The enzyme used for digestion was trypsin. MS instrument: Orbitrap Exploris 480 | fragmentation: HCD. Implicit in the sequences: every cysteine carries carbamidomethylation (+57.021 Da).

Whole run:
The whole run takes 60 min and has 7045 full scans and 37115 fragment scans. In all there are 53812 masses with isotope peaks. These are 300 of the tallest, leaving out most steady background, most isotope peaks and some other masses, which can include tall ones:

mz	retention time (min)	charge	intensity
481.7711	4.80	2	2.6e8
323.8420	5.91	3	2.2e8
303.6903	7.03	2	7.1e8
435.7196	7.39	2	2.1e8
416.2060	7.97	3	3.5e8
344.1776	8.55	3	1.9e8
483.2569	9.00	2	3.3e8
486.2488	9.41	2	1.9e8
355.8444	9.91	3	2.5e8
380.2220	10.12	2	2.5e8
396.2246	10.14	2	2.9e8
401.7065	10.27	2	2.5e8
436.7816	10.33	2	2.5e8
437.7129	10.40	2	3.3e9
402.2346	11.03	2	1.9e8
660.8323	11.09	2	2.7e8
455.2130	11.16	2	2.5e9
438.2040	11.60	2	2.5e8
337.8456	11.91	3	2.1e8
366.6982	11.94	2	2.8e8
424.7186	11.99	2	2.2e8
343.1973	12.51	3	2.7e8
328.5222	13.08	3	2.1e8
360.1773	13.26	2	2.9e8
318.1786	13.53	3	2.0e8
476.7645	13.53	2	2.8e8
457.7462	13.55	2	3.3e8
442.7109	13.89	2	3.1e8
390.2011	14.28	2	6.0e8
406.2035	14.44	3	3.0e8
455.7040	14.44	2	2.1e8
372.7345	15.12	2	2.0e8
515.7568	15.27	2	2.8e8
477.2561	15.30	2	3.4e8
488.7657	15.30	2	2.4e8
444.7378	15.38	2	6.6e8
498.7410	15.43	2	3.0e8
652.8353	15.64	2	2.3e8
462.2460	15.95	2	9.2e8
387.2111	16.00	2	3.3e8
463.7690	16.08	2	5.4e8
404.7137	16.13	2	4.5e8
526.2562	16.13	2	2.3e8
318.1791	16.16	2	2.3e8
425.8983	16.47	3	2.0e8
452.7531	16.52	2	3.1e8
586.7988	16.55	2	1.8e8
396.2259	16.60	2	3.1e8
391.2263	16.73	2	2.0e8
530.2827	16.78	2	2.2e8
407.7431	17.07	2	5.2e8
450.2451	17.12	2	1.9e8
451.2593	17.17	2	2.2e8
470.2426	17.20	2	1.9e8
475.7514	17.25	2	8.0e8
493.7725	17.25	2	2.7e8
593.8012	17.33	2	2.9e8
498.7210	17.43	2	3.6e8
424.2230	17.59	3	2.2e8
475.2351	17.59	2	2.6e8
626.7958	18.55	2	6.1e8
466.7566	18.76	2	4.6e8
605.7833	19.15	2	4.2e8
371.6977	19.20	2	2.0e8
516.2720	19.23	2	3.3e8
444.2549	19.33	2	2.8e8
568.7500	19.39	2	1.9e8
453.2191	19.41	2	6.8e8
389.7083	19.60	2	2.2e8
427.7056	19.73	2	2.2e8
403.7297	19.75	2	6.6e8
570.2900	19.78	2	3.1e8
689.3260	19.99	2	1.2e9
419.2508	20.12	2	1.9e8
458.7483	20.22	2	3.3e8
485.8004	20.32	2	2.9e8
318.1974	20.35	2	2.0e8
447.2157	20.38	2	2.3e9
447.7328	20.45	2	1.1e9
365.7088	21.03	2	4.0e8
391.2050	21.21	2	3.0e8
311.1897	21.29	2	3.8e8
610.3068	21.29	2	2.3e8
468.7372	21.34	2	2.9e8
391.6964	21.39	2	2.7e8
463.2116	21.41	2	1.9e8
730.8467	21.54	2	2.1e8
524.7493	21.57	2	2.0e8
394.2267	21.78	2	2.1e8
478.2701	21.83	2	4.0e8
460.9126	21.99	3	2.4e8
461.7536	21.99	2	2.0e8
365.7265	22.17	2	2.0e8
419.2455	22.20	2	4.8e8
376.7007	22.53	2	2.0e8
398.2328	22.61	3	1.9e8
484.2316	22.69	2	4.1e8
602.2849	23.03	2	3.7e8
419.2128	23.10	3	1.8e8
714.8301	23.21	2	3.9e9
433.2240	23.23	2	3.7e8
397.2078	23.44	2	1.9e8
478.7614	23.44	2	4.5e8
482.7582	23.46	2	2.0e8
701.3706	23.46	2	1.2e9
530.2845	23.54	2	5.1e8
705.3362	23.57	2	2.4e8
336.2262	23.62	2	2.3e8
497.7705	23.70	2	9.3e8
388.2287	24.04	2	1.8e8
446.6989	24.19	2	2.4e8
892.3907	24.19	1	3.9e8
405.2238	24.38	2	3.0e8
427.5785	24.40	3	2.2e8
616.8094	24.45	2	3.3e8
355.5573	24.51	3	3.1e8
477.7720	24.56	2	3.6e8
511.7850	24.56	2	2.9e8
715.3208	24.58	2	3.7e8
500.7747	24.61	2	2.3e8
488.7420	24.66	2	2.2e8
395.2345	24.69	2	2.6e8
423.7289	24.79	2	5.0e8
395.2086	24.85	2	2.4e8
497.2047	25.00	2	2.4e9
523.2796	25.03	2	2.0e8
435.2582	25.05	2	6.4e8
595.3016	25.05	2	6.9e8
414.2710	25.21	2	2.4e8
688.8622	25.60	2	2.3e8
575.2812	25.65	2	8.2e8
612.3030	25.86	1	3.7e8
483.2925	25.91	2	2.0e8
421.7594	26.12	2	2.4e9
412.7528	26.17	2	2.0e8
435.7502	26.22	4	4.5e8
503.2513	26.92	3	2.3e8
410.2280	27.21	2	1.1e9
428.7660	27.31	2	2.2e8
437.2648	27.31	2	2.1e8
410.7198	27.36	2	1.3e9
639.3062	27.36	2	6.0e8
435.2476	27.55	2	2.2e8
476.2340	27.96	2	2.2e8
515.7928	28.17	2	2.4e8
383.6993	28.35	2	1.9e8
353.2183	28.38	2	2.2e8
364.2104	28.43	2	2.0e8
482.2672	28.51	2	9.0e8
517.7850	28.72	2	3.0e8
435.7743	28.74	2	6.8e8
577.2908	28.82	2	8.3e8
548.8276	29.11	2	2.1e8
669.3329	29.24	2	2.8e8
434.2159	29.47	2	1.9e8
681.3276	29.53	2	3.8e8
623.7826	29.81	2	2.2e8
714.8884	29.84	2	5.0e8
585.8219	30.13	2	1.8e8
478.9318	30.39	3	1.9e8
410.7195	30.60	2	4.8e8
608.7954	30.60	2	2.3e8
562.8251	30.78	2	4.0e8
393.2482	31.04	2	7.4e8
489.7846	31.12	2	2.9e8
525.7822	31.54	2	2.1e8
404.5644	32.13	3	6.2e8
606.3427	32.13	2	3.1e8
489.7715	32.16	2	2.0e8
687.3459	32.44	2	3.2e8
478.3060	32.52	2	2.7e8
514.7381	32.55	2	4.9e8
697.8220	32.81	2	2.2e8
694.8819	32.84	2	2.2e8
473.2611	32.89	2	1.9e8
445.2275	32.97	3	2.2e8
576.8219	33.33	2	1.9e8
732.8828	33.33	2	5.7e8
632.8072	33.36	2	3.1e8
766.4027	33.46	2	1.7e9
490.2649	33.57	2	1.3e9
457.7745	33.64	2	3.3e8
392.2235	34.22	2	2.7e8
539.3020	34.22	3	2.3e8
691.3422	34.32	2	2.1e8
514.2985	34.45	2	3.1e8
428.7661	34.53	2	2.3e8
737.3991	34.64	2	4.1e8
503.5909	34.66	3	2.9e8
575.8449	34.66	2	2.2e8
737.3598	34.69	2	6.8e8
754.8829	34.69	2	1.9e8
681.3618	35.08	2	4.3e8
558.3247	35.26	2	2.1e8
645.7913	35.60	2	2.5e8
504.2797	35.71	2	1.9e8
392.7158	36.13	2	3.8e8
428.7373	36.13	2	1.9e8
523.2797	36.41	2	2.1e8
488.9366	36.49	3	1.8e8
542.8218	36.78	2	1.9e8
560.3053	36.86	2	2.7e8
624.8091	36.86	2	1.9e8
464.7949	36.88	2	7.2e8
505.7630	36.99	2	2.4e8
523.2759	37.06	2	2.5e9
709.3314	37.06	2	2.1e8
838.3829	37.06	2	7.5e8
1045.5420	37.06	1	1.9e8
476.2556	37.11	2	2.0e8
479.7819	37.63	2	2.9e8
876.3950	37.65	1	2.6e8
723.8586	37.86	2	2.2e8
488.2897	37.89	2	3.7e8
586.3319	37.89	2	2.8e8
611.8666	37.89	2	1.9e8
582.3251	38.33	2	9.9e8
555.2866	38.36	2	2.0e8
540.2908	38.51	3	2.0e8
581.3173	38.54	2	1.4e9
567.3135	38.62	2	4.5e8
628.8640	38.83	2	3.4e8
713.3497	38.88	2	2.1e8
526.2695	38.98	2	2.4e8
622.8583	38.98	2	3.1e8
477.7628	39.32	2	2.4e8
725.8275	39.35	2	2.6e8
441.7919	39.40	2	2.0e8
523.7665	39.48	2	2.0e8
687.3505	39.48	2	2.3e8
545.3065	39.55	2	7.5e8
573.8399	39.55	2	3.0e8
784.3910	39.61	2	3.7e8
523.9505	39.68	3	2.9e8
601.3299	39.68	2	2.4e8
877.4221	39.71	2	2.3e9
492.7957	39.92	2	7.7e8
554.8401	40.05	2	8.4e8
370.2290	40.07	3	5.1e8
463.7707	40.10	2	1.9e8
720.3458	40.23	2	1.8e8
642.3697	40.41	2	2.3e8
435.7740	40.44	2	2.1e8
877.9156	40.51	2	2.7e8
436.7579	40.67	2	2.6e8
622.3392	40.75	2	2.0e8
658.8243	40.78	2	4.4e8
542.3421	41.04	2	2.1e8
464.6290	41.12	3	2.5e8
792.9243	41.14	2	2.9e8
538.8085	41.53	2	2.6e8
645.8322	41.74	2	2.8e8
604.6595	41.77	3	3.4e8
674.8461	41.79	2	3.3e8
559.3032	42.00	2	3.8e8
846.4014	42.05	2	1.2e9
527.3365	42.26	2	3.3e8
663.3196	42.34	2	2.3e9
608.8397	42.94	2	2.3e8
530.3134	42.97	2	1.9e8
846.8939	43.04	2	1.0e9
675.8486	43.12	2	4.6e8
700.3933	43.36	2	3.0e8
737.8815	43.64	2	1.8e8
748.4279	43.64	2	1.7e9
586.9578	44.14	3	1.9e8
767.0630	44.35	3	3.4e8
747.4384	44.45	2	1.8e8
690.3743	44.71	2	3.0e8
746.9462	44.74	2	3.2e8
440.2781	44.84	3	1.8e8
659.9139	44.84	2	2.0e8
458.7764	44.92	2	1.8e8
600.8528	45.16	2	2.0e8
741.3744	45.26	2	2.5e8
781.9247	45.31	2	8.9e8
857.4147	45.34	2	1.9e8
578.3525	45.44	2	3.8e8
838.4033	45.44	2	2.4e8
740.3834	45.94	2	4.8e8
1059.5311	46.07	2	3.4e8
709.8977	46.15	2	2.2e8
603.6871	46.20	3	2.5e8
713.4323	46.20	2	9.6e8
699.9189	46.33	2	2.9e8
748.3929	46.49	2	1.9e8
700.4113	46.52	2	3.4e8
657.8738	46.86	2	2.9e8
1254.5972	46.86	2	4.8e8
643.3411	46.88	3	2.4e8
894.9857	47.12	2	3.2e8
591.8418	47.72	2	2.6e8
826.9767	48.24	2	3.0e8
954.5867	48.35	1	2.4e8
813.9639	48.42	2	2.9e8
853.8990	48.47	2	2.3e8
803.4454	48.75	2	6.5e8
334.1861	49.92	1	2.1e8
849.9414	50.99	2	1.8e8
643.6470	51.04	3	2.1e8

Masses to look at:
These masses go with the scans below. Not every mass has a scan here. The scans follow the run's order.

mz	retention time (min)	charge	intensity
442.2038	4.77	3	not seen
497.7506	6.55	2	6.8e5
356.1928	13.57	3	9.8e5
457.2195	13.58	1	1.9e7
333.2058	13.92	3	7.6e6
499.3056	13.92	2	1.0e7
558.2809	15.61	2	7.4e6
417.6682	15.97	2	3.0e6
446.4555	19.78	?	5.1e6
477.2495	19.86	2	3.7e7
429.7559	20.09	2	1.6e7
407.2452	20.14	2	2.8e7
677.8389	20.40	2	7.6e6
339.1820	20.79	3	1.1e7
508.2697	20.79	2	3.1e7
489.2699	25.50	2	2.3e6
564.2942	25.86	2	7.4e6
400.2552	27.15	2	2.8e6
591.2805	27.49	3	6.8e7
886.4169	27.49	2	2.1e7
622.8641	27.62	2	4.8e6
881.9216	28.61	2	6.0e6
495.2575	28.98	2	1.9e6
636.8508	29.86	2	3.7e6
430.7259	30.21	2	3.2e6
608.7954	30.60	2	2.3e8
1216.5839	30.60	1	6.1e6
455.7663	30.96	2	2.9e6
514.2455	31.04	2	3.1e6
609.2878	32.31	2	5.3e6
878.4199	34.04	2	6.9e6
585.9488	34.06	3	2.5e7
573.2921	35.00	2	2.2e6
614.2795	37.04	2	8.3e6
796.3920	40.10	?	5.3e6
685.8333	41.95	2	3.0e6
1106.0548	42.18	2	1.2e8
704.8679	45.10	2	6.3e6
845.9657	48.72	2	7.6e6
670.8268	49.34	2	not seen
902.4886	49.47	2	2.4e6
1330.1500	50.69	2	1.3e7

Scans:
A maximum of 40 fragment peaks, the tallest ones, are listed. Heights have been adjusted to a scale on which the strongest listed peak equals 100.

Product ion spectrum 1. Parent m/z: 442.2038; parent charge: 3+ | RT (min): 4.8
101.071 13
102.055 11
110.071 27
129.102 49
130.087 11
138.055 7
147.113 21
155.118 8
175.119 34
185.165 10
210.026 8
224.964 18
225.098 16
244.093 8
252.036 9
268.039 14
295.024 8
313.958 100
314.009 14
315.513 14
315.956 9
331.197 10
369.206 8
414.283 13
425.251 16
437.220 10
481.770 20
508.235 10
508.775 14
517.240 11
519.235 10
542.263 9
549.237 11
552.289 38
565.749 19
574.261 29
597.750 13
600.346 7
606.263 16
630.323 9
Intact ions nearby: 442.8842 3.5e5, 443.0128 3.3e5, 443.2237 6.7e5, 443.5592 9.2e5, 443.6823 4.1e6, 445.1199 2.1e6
Match: LNEEQKM[+15.9949]NM[+15.9949]R - 90%
Identified fragments: 175.12 -> y1, 549.24 -> y8++, 606.26 -> y9++, 519.24 -> y4-CH4SO, 517.24 -> y8-CH4SO++, 574.26 -> y9-CH4SO++, 597.75 -> y9-NH3++, 101.07 -> Imm-Q, 102.06 -> Imm-E

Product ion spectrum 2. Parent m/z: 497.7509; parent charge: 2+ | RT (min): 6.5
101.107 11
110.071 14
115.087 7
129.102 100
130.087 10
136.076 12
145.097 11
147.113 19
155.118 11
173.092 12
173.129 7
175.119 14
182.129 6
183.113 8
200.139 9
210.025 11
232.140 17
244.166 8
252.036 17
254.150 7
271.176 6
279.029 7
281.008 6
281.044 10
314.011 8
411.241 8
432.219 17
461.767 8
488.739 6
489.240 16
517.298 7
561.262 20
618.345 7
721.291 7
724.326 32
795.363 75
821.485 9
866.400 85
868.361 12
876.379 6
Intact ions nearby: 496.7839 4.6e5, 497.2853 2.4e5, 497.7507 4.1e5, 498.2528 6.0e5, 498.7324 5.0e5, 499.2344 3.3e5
Match: KAAYEAEGR - 99%
Identified fragments: 175.12 -> y1, 232.14 -> y2, 432.22 -> y4, 561.26 -> y5, 724.33 -> y6, 795.36 -> y7, 866.40 -> y8, 200.14 -> b2, 271.18 -> b3, 182.13 -> b2-H2O, 183.11 -> b2-NH3, 254.15 -> b3-NH3, 101.11 -> a1, 489.24 -> prec-NH3++, 136.08 -> Imm-Y

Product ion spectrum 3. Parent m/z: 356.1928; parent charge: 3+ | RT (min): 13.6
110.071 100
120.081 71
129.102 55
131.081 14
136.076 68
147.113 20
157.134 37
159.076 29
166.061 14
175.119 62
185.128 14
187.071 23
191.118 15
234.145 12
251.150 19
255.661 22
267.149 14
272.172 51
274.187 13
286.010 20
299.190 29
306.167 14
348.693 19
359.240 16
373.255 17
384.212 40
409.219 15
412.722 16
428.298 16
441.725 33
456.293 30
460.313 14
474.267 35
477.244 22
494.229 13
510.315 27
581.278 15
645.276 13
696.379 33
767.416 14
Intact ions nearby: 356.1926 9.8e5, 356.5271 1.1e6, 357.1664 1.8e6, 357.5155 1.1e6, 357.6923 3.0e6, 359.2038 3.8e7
Match: LADAGEHVVR - 99%
Identified fragments: 175.12 -> y1, 274.19 -> y2, 373.26 -> y3, 510.32 -> y4, 255.66 -> y4++, 696.38 -> y6, 348.69 -> y6++, 767.42 -> y7, 384.21 -> y7++, 441.73 -> y8++, 477.24 -> y9++, 185.13 -> b2, 157.13 -> a2, 159.08 -> int(AD-CO), 187.07 -> int(AD), 110.07 -> Imm-H

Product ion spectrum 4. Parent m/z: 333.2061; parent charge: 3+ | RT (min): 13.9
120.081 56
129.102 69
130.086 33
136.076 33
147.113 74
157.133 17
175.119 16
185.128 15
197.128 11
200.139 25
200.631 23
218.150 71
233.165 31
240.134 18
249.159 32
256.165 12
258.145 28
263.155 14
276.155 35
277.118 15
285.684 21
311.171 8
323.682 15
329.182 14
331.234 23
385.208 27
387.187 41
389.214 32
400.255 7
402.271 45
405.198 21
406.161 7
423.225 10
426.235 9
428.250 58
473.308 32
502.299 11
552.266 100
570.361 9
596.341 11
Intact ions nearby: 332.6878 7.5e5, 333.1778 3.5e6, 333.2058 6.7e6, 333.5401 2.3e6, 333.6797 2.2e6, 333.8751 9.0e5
Match: AKEVPAAIAK - 99%
Identified fragments: 147.11 -> y1, 218.15 -> y2, 331.23 -> y3, 402.27 -> y4, 473.31 -> y5, 570.36 -> y6, 285.68 -> y6++, 200.14 -> b2, 329.18 -> b3, 428.25 -> b4, 263.16 -> b5++, 596.34 -> b6, 129.10 -> y1-H2O, 130.09 -> y1-NH3, 311.17 -> b3-H2O, 400.26 -> a4, 240.13 -> int(PAA), 256.17 -> int(AAI)

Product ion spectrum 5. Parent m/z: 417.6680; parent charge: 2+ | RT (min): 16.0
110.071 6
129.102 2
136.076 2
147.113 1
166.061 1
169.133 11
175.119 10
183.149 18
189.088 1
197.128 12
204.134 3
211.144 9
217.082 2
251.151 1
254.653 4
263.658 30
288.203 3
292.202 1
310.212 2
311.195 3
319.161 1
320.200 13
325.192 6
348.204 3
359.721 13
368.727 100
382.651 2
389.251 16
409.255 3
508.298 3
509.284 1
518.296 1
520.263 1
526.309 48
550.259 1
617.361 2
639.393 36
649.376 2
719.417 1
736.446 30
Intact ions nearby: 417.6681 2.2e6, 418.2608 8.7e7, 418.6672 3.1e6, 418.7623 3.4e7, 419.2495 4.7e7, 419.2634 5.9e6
Match: unidentified

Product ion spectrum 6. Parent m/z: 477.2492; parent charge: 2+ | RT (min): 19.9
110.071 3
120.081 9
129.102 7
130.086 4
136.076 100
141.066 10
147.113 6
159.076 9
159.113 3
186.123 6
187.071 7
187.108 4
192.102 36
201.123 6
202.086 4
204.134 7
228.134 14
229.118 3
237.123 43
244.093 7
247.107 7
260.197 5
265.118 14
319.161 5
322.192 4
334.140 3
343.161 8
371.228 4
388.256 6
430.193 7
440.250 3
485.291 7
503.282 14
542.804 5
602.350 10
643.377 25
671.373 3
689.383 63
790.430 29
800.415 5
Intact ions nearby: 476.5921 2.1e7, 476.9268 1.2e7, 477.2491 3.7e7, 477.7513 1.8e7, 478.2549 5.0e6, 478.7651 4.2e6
Match: YTSVDQLK - 99%
Identified fragments: 147.11 -> y1, 260.20 -> y2, 388.26 -> y3, 503.28 -> y4, 602.35 -> y5, 689.38 -> y6, 790.43 -> y7, 265.12 -> b2, 129.10 -> y1-H2O, 130.09 -> y1-NH3, 371.23 -> y3-NH3, 671.37 -> y6-H2O, 247.11 -> b2-H2O, 334.14 -> b3-H2O, 237.12 -> a2, 159.11 -> int(SV-CO), 187.11 -> int(SV), 244.09 -> int(DQ), 343.16 -> int(VDQ), 430.19 -> int(SVDQ), 136.08 -> Imm-Y

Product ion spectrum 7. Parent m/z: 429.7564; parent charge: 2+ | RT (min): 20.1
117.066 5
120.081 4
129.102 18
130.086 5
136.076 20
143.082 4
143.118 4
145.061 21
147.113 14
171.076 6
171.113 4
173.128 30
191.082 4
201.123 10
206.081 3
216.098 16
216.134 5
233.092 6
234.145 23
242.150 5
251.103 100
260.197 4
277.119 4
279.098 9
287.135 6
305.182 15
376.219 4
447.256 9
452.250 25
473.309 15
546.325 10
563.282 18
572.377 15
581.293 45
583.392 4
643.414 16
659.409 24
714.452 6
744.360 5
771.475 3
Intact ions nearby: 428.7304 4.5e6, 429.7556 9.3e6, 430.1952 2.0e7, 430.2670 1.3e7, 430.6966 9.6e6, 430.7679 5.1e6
Match: SGAAVAAALK - 99%
Identified fragments: 147.11 -> y1, 260.20 -> y2, 473.31 -> y5, 572.38 -> y6, 643.41 -> y7, 714.45 -> y8, 771.48 -> y9, 145.06 -> b2, 216.10 -> b3, 287.14 -> b4, 129.10 -> y1-H2O, 130.09 -> y1-NH3, 117.07 -> a2, 242.15 -> int(AAV)

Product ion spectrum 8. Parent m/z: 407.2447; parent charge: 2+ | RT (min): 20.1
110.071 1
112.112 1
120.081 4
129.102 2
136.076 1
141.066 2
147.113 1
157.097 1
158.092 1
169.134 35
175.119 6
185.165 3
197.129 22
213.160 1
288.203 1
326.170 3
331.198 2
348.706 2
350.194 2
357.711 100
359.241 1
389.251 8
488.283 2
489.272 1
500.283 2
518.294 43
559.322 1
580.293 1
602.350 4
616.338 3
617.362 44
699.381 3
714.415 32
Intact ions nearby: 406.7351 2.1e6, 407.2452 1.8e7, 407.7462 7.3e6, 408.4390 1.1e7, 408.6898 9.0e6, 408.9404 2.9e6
Match: VPVETLR - 99%
Identified fragments: 175.12 -> y1, 288.20 -> y2, 389.25 -> y3, 518.29 -> y4, 617.36 -> y5, 714.42 -> y6, 357.71 -> y6++, 197.13 -> b2, 158.09 -> y1-NH3, 500.28 -> y4-H2O, 348.71 -> y6-H2O++, 169.13 -> a2, 326.17 -> int(PVE)

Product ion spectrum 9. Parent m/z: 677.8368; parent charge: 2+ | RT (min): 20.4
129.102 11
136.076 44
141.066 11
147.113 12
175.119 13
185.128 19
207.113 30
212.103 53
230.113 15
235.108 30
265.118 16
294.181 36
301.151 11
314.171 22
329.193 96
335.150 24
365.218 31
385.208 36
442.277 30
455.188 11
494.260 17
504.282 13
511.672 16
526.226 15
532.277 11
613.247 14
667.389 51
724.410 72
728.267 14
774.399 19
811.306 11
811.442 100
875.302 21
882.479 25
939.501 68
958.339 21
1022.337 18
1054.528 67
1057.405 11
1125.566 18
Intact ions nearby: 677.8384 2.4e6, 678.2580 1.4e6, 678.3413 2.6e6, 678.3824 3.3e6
Match: GTAADGASGPGALPGR - 99%
Identified fragments: 175.12 -> y1, 329.19 -> y3, 442.28 -> y4, 667.39 -> y7, 724.41 -> y8, 811.44 -> y9, 882.48 -> y10, 939.50 -> y11, 1054.53 -> y12, 1125.57 -> y13, 230.11 -> b3, 301.15 -> b4, 141.07 -> b2-H2O, 212.10 -> b3-H2O, 455.19 -> b6-H2O, 526.23 -> b7-H2O, 185.13 -> int(AL)

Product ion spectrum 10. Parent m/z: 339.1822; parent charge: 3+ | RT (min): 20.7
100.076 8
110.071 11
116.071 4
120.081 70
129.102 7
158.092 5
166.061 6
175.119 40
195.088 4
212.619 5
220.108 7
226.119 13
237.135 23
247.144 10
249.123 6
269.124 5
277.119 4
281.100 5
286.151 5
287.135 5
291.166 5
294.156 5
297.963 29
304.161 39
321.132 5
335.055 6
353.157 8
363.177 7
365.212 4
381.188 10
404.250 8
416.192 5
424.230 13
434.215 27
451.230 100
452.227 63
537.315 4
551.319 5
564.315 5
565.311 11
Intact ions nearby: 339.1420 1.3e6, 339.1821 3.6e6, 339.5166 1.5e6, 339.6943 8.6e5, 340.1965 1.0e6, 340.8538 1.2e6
Match: VHGSALFER - 99%
Identified fragments: 175.12 -> y1, 304.16 -> y2, 451.23 -> y3, 226.12 -> y3++, 564.32 -> y4, 237.14 -> b2, 294.16 -> b3, 381.19 -> b4, 452.23 -> b5, 565.31 -> b6, 158.09 -> y1-NH3, 286.15 -> y2-H2O, 287.14 -> y2-NH3, 363.18 -> b4-H2O, 434.22 -> b5-H2O, 424.23 -> a5, 537.32 -> a6, 195.09 -> int(HG), 249.12 -> int(FE-CO), 277.12 -> int(FE), 353.16 -> int(HGSA), 110.07 -> Imm-H, 120.08 -> Imm-F

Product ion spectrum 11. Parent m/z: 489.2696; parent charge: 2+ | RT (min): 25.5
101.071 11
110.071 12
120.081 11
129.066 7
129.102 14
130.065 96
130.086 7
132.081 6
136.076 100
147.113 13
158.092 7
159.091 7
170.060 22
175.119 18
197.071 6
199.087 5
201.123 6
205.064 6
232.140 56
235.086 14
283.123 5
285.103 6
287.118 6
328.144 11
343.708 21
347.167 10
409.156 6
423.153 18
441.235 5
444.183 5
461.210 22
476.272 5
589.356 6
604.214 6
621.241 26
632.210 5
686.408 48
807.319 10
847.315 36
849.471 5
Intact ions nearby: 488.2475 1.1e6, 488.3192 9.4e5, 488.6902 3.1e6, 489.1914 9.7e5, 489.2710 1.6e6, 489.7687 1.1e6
Match: GAYPIETVK - 99%
Identified fragments: 147.11 -> y1, 476.27 -> y4, 589.36 -> y5, 686.41 -> y6, 343.71 -> y6++, 849.47 -> y7, 129.07 -> b2, 129.10 -> y1-H2O, 130.09 -> y1-NH3, 101.07 -> a2, 441.24 -> int(PIET), 136.08 -> Imm-Y

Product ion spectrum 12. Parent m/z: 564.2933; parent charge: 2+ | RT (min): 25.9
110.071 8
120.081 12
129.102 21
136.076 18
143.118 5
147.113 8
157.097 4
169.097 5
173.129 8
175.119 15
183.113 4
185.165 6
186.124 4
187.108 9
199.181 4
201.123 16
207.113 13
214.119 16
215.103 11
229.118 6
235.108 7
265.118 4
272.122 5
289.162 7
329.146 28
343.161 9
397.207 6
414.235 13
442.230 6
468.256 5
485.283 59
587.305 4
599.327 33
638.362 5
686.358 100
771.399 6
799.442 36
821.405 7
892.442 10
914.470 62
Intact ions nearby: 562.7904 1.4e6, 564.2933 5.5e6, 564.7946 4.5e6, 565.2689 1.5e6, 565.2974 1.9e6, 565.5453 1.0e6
Match: GGVDLSNPVNR - 99%
Identified fragments: 175.12 -> y1, 289.16 -> y2, 485.28 -> y4, 599.33 -> y5, 686.36 -> y6, 799.44 -> y7, 914.47 -> y8, 214.12 -> b3, 329.15 -> b4, 442.23 -> b5, 468.26 -> y4-NH3, 186.12 -> a3, 414.24 -> a5, 129.10 -> int(GV-CO), 157.10 -> int(GV), 173.13 -> int(LS-CO), 183.11 -> int(LS-H2O), 187.11 -> int(VD-CO), 201.12 -> int(LS), 215.10 -> int(VD), 229.12 -> int(DL), 272.12 -> int(GVD)

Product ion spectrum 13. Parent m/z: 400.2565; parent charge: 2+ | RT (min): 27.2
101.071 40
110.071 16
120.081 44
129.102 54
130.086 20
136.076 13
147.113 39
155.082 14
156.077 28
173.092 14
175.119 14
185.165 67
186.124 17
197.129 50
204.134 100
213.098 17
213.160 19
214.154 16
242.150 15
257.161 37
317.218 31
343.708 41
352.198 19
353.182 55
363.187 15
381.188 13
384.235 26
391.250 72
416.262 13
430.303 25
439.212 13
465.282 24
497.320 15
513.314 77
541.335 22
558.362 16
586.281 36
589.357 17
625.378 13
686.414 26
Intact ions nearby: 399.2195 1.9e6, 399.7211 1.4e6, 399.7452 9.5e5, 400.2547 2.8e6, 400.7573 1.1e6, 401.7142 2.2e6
Match: QLQLIGK - 99%
Identified fragments: 147.11 -> y1, 204.13 -> y2, 317.22 -> y3, 430.30 -> y4, 558.36 -> y5, 242.15 -> b2, 129.10 -> y1-H2O, 130.09 -> y1-NH3, 186.12 -> y2-H2O, 541.34 -> y5-NH3, 352.20 -> b3-H2O, 353.18 -> b3-NH3, 465.28 -> b4-H2O, 101.07 -> a1, 214.15 -> a2, 391.25 -> prec-H2O++
Probable second peptide in the scan: RQVLQVITDK (3+, m/z 400.57): 363.19 -> y3, 384.24 -> b3, 497.32 -> b4, 625.38 -> b5

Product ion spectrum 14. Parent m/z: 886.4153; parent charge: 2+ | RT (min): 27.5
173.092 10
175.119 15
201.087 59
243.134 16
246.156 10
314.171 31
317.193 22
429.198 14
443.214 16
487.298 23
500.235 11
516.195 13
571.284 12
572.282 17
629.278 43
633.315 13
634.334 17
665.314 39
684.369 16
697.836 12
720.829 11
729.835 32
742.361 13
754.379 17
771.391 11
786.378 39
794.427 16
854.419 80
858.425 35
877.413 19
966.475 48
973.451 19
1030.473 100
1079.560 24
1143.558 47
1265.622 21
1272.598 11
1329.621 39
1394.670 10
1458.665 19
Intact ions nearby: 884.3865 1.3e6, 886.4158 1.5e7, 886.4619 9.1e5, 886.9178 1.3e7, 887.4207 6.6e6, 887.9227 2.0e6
Match: AEIEGEIGDSHM[+15.9949]GLAAR - 99%
Identified fragments: 175.12 -> y1, 246.16 -> y2, 317.19 -> y3, 487.30 -> y5, 634.33 -> y6, 771.39 -> y7, 858.43 -> y8, 973.45 -> y9, 1030.47 -> y10, 1143.56 -> y11, 572.28 -> y11++, 1272.60 -> y12, 1329.62 -> y13, 665.31 -> y13++, 1458.67 -> y14, 729.84 -> y14++, 786.38 -> y15++, 201.09 -> b2, 314.17 -> b3, 443.21 -> b4, 500.24 -> b5, 629.28 -> b6, 742.36 -> b7, 794.43 -> y8-CH4SO, 966.48 -> y10-CH4SO, 1079.56 -> y11-CH4SO, 1265.62 -> y13-CH4SO, 633.32 -> y13-CH4SO++, 1394.67 -> y14-CH4SO, 697.84 -> y14-CH4SO++, 720.83 -> y14-H2O++, 754.38 -> y15-CH4SO++, 173.09 -> a2, 854.42 -> prec-CH4SO++, 877.41 -> prec-H2O++, 243.13 -> int(EI), 429.20 -> int(EIEG)

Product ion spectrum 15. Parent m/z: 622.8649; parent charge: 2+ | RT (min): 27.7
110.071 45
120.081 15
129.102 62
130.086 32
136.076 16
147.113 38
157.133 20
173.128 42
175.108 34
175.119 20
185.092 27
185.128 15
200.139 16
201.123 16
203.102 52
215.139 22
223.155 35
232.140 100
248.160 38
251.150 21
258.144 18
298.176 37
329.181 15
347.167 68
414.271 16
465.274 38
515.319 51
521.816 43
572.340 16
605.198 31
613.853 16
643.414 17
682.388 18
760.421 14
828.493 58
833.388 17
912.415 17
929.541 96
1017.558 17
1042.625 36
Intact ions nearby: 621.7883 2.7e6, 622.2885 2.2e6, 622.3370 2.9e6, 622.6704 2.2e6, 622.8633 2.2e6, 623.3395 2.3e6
Match: TTITGQKPAVTK - 99%
Identified fragments: 147.11 -> y1, 248.16 -> y2, 515.32 -> y5, 643.41 -> y6, 828.49 -> y8, 929.54 -> y9, 465.27 -> y9++, 1042.63 -> y10, 521.82 -> y10++, 572.34 -> y11++, 203.10 -> b2, 129.10 -> y1-H2O, 130.09 -> y1-NH3, 185.09 -> b2-H2O, 298.18 -> b3-H2O, 175.11 -> a2, 613.85 -> prec-H2O++, 173.13 -> int(VT-CO), 201.12 -> int(VT), 215.14 -> int(TI)

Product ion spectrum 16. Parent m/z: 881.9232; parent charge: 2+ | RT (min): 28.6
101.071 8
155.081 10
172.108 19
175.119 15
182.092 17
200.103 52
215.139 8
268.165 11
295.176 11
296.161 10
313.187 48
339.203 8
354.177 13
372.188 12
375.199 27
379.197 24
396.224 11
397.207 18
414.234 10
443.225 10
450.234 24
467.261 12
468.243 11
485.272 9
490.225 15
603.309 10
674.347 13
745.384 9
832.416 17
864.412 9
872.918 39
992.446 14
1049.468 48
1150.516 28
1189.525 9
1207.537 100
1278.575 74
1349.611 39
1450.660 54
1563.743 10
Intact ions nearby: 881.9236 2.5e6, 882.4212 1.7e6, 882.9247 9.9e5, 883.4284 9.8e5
Match: QAITAAGTGCSAALDAER - 99%
Identified fragments: 175.12 -> y1, 375.20 -> y3, 490.23 -> y4, 603.31 -> y5, 674.35 -> y6, 745.38 -> y7, 832.42 -> y8, 992.45 -> y9, 1049.47 -> y10, 1150.52 -> y11, 1207.54 -> y12, 1278.58 -> y13, 1349.61 -> y14, 1450.66 -> y15, 1563.74 -> y16, 200.10 -> b2, 313.19 -> b3, 414.23 -> b4, 485.27 -> b5, 1189.53 -> y12-H2O, 182.09 -> b2-H2O, 295.18 -> b3-H2O, 296.16 -> b3-NH3, 396.22 -> b4-H2O, 397.21 -> b4-NH3, 467.26 -> b5-H2O, 468.24 -> b5-NH3, 101.07 -> a1, 172.11 -> a2, 872.92 -> prec-H2O++, 215.14 -> int(IT)

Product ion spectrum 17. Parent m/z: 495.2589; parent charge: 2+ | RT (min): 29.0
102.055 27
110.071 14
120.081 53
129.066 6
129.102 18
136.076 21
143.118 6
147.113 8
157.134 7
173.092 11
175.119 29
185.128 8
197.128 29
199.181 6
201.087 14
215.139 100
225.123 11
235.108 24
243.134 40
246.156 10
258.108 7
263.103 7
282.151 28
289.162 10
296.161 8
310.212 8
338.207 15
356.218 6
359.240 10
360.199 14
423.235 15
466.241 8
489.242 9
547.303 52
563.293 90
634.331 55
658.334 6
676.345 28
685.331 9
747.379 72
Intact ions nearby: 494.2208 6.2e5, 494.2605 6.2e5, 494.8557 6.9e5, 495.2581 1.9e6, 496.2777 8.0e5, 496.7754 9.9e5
Match: EIAEGMLAR - 99%
Identified fragments: 175.12 -> y1, 246.16 -> y2, 359.24 -> y3, 547.30 -> y5, 676.35 -> y6, 747.38 -> y7, 243.13 -> b2, 658.33 -> y6-H2O, 225.12 -> b2-H2O, 296.16 -> b3-H2O, 102.06 -> a1, 215.14 -> a2, 157.13 -> int(IA-CO), 173.09 -> int(AE-CO), 185.13 -> int(IA), 201.09 -> int(AE), 258.11 -> int(AEG)

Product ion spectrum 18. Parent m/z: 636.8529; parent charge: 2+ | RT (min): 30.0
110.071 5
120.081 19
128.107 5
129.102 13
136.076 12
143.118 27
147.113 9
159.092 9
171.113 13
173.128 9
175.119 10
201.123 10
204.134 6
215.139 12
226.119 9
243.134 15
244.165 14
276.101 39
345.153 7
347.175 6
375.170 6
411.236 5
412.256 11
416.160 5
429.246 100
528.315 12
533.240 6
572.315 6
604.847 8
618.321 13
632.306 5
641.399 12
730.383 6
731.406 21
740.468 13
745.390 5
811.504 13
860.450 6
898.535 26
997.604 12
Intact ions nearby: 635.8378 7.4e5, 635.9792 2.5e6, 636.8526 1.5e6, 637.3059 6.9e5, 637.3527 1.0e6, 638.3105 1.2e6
Match: AGM[+15.9949]VSAVLVPQGK - 99%
Identified fragments: 147.11 -> y1, 204.13 -> y2, 429.25 -> y4, 528.32 -> y5, 641.40 -> y6, 740.47 -> y7, 811.50 -> y8, 898.54 -> y9, 997.60 -> y10, 276.10 -> b3, 375.17 -> b4, 533.24 -> b6, 632.31 -> b7, 745.39 -> b8, 129.10 -> y1-H2O, 411.24 -> y4-H2O, 347.18 -> a4, 143.12 -> int(AV-CO), 171.11 -> int(AV), 226.12 -> int(PQ)

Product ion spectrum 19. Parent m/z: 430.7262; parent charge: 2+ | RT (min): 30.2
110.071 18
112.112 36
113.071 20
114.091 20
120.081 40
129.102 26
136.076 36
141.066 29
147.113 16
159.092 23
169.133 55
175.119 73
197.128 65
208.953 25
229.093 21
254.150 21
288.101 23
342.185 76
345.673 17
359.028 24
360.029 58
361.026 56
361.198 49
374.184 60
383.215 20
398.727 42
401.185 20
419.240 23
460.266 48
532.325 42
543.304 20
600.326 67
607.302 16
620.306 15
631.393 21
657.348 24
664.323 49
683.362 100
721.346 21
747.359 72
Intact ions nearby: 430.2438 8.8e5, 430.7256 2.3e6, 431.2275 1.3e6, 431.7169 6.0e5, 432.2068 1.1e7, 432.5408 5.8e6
Match: [+26.0157]-LGGM[+15.9949]VWR - 70%; another sequence or form - 30%
Identified fragments: 175.12 -> y1, 361.20 -> y2, 460.27 -> y3, 607.30 -> y4, 664.32 -> y5, 721.35 -> y6, 197.13 -> b2, 254.15 -> b3, 401.19 -> b4, 543.30 -> y4-CH4SO, 600.33 -> y5-CH4SO, 657.35 -> y6-CH4SO, 112.11 -> a1, 169.13 -> a2, 398.73 -> prec-CH4SO++, 159.09 -> Imm-W

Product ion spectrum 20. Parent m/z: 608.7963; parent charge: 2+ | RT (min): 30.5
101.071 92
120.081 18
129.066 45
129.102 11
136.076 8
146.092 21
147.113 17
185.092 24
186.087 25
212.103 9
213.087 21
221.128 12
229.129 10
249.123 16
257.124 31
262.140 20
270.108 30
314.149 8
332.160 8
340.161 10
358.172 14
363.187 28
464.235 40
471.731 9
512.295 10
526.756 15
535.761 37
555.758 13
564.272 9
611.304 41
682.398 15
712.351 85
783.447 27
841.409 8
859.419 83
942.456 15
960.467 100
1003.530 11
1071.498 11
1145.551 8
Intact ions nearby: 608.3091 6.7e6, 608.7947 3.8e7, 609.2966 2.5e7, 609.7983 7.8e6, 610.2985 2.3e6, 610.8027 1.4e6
Match: AGQTFTFTTDK - 99%
Identified fragments: 147.11 -> y1, 262.14 -> y2, 363.19 -> y3, 464.24 -> y4, 611.30 -> y5, 712.35 -> y6, 859.42 -> y7, 960.47 -> y8, 1145.55 -> y10, 129.07 -> b2, 257.12 -> b3, 358.17 -> b4, 129.10 -> y1-H2O, 841.41 -> y7-H2O, 942.46 -> y8-H2O, 471.73 -> y8-H2O++, 1071.50 -> y9-NH3, 535.76 -> y9-H2O++, 564.27 -> y10-H2O++, 340.16 -> b4-H2O, 101.07 -> a2, 229.13 -> a3, 186.09 -> int(GQ), 221.13 -> int(TF-CO), 249.12 -> int(TF), 120.08 -> Imm-F

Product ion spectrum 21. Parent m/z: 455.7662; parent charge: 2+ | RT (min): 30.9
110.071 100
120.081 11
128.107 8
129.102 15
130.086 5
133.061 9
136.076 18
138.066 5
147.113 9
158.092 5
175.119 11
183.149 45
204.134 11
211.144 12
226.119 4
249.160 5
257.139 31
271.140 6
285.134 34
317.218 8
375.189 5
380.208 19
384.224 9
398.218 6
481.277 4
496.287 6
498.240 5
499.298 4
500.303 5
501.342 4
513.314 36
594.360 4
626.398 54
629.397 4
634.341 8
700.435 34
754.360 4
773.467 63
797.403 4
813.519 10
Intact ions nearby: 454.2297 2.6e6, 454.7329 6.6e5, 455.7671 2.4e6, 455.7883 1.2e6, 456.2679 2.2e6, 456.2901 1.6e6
Match: HFLPQLR - 95%
Identified fragments: 175.12 -> y1, 513.31 -> y4, 626.40 -> y5, 773.47 -> y6, 285.13 -> b2, 398.22 -> b3, 158.09 -> y1-NH3, 496.29 -> y4-NH3, 380.21 -> b3-H2O, 257.14 -> a2, 183.15 -> int(LP-CO), 211.14 -> int(LP), 226.12 -> int(PQ), 110.07 -> Imm-H, 120.08 -> Imm-F

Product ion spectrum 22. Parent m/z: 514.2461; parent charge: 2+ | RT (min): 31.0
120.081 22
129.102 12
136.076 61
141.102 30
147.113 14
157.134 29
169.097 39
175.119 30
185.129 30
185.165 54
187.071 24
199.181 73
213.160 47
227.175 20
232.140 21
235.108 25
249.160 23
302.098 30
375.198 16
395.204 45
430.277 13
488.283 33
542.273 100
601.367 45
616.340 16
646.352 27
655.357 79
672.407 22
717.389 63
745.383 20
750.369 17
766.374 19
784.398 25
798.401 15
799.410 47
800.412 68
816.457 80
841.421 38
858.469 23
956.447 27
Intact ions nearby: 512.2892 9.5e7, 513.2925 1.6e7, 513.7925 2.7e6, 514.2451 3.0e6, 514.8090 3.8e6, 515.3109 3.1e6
Match: AN[+0.9840]GELFYGR - 99%
Identified fragments: 175.12 -> y1, 232.14 -> y2, 395.20 -> y3, 542.27 -> y4, 655.36 -> y5, 784.40 -> y6, 841.42 -> y7, 956.45 -> y8, 187.07 -> b2, 302.10 -> int(N[+0.9840]GE), 120.08 -> Imm-F, 136.08 -> Imm-Y

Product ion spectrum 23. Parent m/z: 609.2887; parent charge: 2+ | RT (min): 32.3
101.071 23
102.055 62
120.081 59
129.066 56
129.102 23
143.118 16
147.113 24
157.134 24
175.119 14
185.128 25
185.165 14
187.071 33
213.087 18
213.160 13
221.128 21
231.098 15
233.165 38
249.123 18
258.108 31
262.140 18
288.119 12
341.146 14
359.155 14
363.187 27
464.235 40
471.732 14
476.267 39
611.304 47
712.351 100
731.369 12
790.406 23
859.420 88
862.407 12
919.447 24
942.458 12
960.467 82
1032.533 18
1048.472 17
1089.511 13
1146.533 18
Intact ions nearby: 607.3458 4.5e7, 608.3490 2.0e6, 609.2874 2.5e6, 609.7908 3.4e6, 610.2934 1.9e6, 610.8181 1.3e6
Compared with scan 20, the neutral mass is about 0.98 Da heavier. Recurring here: scan 20's y1, y2, y3, y4, y5, y6, y7 and y8. Shifted by that mass: that scan's b3 to 258.11, b4 to 359.16, y10 to 1146.53.
Match: AGQ[+0.9840]TFTFTTDK - 99%
Identified fragments: 147.11 -> y1, 262.14 -> y2, 363.19 -> y3, 464.24 -> y4, 611.30 -> y5, 712.35 -> y6, 859.42 -> y7, 960.47 -> y8, 1089.51 -> y9, 1146.53 -> y10, 129.07 -> b2, 258.11 -> b3, 359.16 -> b4, 129.10 -> y1-H2O, 942.46 -> y8-H2O, 471.73 -> y8-H2O++, 341.15 -> b4-H2O, 101.07 -> a2, 187.07 -> int(GQ[+0.9840]), 213.09 -> int(Q[+0.9840]T-H2O), 221.13 -> int(TF-CO), 231.10 -> int(Q[+0.9840]T), 249.12 -> int(TF), 288.12 -> int(GQ[+0.9840]T), 120.08 -> Imm-F

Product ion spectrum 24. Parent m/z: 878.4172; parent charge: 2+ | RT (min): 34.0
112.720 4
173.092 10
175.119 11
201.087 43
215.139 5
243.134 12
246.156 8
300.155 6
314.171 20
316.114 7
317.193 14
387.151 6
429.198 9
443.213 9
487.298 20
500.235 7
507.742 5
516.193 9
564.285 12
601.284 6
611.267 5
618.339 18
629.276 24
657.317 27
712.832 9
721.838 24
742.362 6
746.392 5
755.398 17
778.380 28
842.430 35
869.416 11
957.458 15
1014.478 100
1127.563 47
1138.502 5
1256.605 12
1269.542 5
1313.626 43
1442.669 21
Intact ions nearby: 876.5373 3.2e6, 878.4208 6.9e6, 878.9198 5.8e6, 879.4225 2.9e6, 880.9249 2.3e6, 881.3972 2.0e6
Compared with scan 14, the neutral mass is about 16.00 Da lighter. Recurring here: that scan's b4, b5, b6, b7, y1, y2, y3 and y5. Moved by the same mass: that scan's y6 to 618.34, y7 to 755.40, y8 to 842.43, y9 to 957.46, y10 to 1014.48.
Match: AEIEGEIGDSHMGLAAR - 99%
Identified fragments: 175.12 -> y1, 246.16 -> y2, 317.19 -> y3, 487.30 -> y5, 618.34 -> y6, 755.40 -> y7, 842.43 -> y8, 957.46 -> y9, 1014.48 -> y10, 507.74 -> y10++, 1127.56 -> y11, 564.29 -> y11++, 1256.61 -> y12, 1313.63 -> y13, 657.32 -> y13++, 1442.67 -> y14, 721.84 -> y14++, 778.38 -> y15++, 201.09 -> b2, 314.17 -> b3, 443.21 -> b4, 500.24 -> b5, 629.28 -> b6, 742.36 -> b7, 1138.50 -> b11, 1269.54 -> b12, 712.83 -> y14-H2O++, 611.27 -> b6-H2O, 173.09 -> a2, 601.28 -> a6, 869.42 -> prec-H2O++, 215.14 -> int(EI-CO), 243.13 -> int(EI), 300.16 -> int(IEG), 316.11 -> int(EGE), 429.20 -> int(EIEG)

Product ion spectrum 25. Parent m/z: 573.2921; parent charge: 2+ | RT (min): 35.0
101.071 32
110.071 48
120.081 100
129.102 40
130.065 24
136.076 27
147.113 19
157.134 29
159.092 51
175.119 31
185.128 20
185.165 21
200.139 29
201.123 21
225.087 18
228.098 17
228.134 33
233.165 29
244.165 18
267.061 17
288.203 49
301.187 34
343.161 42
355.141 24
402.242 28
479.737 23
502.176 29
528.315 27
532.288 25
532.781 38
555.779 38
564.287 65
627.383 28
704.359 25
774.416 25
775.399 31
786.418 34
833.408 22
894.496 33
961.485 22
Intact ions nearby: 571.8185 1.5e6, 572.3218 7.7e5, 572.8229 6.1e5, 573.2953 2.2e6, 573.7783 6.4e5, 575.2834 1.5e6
Match: QGWM[+15.9949]VLNGPK - 99%
Identified fragments: 147.11 -> y1, 244.17 -> y2, 301.19 -> y3, 528.32 -> y5, 627.38 -> y6, 774.42 -> y7, 129.10 -> y1-H2O, 355.14 -> b3-NH3, 502.18 -> b4-NH3, 101.07 -> a1, 564.29 -> prec-H2O++, 159.09 -> Imm-W

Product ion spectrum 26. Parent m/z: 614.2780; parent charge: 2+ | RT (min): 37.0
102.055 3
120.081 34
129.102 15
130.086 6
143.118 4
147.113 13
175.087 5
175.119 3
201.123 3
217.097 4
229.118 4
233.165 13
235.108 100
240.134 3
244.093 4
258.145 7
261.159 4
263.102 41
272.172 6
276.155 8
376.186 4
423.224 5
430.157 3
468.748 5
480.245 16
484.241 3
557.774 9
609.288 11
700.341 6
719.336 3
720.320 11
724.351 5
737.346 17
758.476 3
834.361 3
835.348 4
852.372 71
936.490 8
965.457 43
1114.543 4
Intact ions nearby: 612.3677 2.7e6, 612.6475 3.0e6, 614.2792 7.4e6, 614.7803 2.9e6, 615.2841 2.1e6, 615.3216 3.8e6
Match: DFIDQEGFEK - 99%
Identified fragments: 147.11 -> y1, 276.16 -> y2, 423.22 -> y3, 480.25 -> y4, 609.29 -> y5, 737.35 -> y6, 852.37 -> y7, 965.46 -> y8, 263.10 -> b2, 376.19 -> b3, 129.10 -> y1-H2O, 130.09 -> y1-NH3, 258.15 -> y2-H2O, 719.34 -> y6-H2O, 720.32 -> y6-NH3, 834.36 -> y7-H2O, 835.35 -> y7-NH3, 235.11 -> a2, 201.12 -> int(ID-CO), 229.12 -> int(ID), 233.17 -> int(FI-CO), 244.09 -> int(DQ), 261.16 -> int(FI), 430.16 -> int(DQEG), 102.06 -> Imm-E, 120.08 -> Imm-F

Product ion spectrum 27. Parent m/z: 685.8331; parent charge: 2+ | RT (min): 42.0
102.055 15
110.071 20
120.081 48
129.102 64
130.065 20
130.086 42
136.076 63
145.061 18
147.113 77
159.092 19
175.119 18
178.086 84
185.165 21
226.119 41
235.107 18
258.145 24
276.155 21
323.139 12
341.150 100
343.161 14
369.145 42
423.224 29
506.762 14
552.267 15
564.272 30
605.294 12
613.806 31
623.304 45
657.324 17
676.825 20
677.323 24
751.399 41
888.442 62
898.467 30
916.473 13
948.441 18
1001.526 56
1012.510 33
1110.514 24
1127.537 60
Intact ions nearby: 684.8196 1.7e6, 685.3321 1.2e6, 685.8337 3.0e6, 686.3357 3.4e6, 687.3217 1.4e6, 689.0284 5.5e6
Match: GSVDNFKAEFEK - 99%
Identified fragments: 147.11 -> y1, 276.16 -> y2, 423.22 -> y3, 552.27 -> y4, 623.30 -> y5, 751.40 -> y6, 898.47 -> y7, 1012.51 -> y8, 506.76 -> y8++, 1127.54 -> y9, 564.27 -> y9++, 613.81 -> y10++, 657.32 -> y11++, 145.06 -> b2, 948.44 -> b9, 129.10 -> y1-H2O, 130.09 -> y1-NH3, 258.15 -> y2-H2O, 605.29 -> y5-H2O, 1110.51 -> y9-NH3, 226.12 -> b3-H2O, 341.15 -> b4-H2O, 676.83 -> prec-H2O++, 677.32 -> prec-NH3++, 102.06 -> Imm-E, 120.08 -> Imm-F

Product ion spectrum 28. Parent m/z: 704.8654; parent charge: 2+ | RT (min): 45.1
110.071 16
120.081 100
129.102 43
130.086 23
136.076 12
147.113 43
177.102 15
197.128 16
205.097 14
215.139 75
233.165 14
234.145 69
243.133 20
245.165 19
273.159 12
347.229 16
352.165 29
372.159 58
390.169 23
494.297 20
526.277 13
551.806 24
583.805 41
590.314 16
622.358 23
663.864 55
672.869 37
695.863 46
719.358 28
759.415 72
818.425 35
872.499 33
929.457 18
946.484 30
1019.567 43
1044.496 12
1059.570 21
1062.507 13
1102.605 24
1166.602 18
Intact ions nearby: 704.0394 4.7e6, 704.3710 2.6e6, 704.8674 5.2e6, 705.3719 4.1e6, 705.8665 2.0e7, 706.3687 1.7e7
Match: none found

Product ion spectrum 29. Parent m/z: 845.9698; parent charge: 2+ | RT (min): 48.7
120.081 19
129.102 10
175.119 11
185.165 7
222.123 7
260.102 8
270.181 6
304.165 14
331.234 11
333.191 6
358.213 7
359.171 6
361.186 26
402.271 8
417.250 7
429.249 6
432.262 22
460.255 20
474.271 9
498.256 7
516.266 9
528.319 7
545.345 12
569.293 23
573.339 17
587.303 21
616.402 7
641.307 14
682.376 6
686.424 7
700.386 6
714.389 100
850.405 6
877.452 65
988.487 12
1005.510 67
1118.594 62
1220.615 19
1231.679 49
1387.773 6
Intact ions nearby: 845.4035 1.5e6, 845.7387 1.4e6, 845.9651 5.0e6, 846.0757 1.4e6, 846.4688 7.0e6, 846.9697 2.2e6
Match: GVFGVLLQYPGASGAVR - 99%
Identified fragments: 175.12 -> y1, 714.39 -> y8, 877.45 -> y9, 1005.51 -> y10, 1118.59 -> y11, 1231.68 -> y12, 1387.77 -> y14, 304.17 -> b3, 361.19 -> b4, 460.26 -> b5, 573.34 -> b6, 686.42 -> b7, 988.49 -> y10-NH3, 129.10 -> a2, 333.19 -> a4, 432.26 -> a5, 545.35 -> a6, 270.18 -> int(GVL), 417.25 -> int(FGVL), 120.08 -> Imm-F

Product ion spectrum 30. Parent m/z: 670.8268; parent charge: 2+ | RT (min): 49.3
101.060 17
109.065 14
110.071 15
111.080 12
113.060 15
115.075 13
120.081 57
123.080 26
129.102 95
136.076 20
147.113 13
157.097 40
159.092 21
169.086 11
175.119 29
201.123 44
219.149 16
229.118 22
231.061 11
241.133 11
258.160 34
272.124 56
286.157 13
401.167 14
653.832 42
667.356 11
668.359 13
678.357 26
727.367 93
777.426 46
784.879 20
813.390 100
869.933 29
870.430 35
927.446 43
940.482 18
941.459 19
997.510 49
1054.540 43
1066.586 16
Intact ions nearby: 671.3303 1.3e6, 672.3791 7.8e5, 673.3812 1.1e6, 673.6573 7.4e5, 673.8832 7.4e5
Match: N[+0.9840]DLGYVENFLR - 98%
Identified fragments: 175.12 -> y1, 678.36 -> y5, 777.43 -> y6, 940.48 -> y7, 997.51 -> y8, 231.06 -> b2, 401.17 -> b4, 120.08 -> Imm-F, 136.08 -> Imm-Y

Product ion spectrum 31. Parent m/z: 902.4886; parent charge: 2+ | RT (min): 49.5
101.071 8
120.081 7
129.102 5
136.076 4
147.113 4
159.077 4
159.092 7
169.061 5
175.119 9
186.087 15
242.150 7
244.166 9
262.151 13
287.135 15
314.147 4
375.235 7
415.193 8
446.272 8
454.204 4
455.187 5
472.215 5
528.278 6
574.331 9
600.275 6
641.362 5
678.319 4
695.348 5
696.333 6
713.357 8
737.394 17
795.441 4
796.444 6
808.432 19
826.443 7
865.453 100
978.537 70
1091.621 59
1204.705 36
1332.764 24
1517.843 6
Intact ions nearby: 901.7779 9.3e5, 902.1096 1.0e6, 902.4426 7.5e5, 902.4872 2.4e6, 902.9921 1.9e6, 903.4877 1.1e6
Match: GQTGQQLLLGAYQALSR - 99%
Identified fragments: 175.12 -> y1, 262.15 -> y2, 375.24 -> y3, 446.27 -> y4, 574.33 -> y5, 737.39 -> y6, 808.43 -> y7, 865.45 -> y8, 978.54 -> y9, 1091.62 -> y10, 1204.71 -> y11, 1332.76 -> y12, 1517.84 -> y14, 186.09 -> b2, 287.14 -> b3, 472.22 -> b5, 600.28 -> b6, 713.36 -> b7, 826.44 -> b8, 169.06 -> b2-NH3, 454.20 -> b5-H2O, 455.19 -> b5-NH3, 695.35 -> b7-H2O, 696.33 -> b7-NH3, 159.08 -> int(TG), 242.15 -> int(QL), 314.15 -> int(GQQ), 415.19 -> int(QTGQ), 101.07 -> Imm-Q, 136.08 -> Imm-Y

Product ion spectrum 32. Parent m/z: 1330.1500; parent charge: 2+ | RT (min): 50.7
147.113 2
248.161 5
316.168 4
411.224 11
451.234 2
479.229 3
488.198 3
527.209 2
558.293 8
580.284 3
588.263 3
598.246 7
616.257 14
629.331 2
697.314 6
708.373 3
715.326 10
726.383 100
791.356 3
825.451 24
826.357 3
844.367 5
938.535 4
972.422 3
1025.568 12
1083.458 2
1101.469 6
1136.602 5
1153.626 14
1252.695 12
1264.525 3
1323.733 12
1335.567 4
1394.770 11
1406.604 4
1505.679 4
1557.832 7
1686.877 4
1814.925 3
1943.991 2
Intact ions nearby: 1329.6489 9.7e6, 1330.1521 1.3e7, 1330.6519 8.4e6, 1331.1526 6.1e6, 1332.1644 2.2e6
Match: SDLGDGAVEQEYAAVQSIVPAFYTK isolated at M+1 - 99%
Identified fragments: 147.11 -> y1, 248.16 -> y2, 411.22 -> y3, 558.29 -> y4, 629.33 -> y5, 726.38 -> y6, 825.45 -> y7, 938.54 -> y8, 1025.57 -> y9, 1153.63 -> y10, 1252.70 -> y11, 1323.73 -> y12, 1394.77 -> y13, 1557.83 -> y14, 1686.88 -> y15, 1814.93 -> y16, 1943.99 -> y17, 488.20 -> b5, 616.26 -> b7, 715.33 -> b8, 844.37 -> b9, 972.42 -> b10, 1101.47 -> b11, 1264.53 -> b12, 1335.57 -> b13, 1406.60 -> b14, 1505.68 -> b15, 708.37 -> y6-H2O, 1136.60 -> y10-NH3, 527.21 -> b6-H2O, 598.25 -> b7-H2O, 697.31 -> b8-H2O, 826.36 -> b9-H2O, 1083.46 -> b11-H2O, 588.26 -> a7, 316.17 -> int(PAF), 479.23 -> int(PAFY)

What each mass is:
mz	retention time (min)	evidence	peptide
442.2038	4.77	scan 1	LNEEQKM[+15.9949]NM[+15.9949]R
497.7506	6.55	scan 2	KAAYEAEGR
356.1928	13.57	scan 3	LADAGEHVVR
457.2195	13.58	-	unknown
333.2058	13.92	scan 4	AKEVPAAIAK
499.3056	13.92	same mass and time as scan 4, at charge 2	AKEVPAAIAK
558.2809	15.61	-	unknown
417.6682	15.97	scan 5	unknown
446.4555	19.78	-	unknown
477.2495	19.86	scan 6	YTSVDQLK
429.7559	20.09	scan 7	SGAAVAAALK
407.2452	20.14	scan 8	VPVETLR
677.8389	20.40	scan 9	GTAADGASGPGALPGR
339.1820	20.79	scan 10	VHGSALFER
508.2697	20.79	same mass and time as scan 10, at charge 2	VHGSALFER
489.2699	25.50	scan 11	GAYPIETVK
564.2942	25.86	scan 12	GGVDLSNPVNR
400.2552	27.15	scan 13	QLQLIGK
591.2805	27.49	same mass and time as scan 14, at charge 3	AEIEGEIGDSHM[+15.9949]GLAAR
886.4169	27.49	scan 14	AEIEGEIGDSHM[+15.9949]GLAAR
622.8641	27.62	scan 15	TTITGQKPAVTK
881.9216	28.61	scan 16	QAITAAGTGCSAALDAER
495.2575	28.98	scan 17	EIAEGMLAR
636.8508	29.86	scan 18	AGM[+15.9949]VSAVLVPQGK
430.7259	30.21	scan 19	[+26.0157]-LGGM[+15.9949]VWR (uncertain)
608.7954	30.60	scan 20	AGQTFTFTTDK
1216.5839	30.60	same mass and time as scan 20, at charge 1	AGQTFTFTTDK
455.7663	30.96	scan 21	HFLPQLR
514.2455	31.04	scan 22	AN[+0.9840]GELFYGR
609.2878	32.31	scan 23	AGQ[+0.9840]TFTFTTDK
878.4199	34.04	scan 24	AEIEGEIGDSHMGLAAR
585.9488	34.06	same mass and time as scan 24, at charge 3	AEIEGEIGDSHMGLAAR
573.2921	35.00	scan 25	QGWM[+15.9949]VLNGPK
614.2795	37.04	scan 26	DFIDQEGFEK
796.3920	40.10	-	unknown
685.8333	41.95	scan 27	GSVDNFKAEFEK
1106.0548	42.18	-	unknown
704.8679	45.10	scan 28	unknown
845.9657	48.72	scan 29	GVFGVLLQYPGASGAVR
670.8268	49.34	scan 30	N[+0.9840]DLGYVENFLR
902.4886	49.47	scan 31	GQTGQQLLLGAYQALSR
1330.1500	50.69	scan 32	SDLGDGAVEQEYAAVQSIVPAFYTK isolated at M+1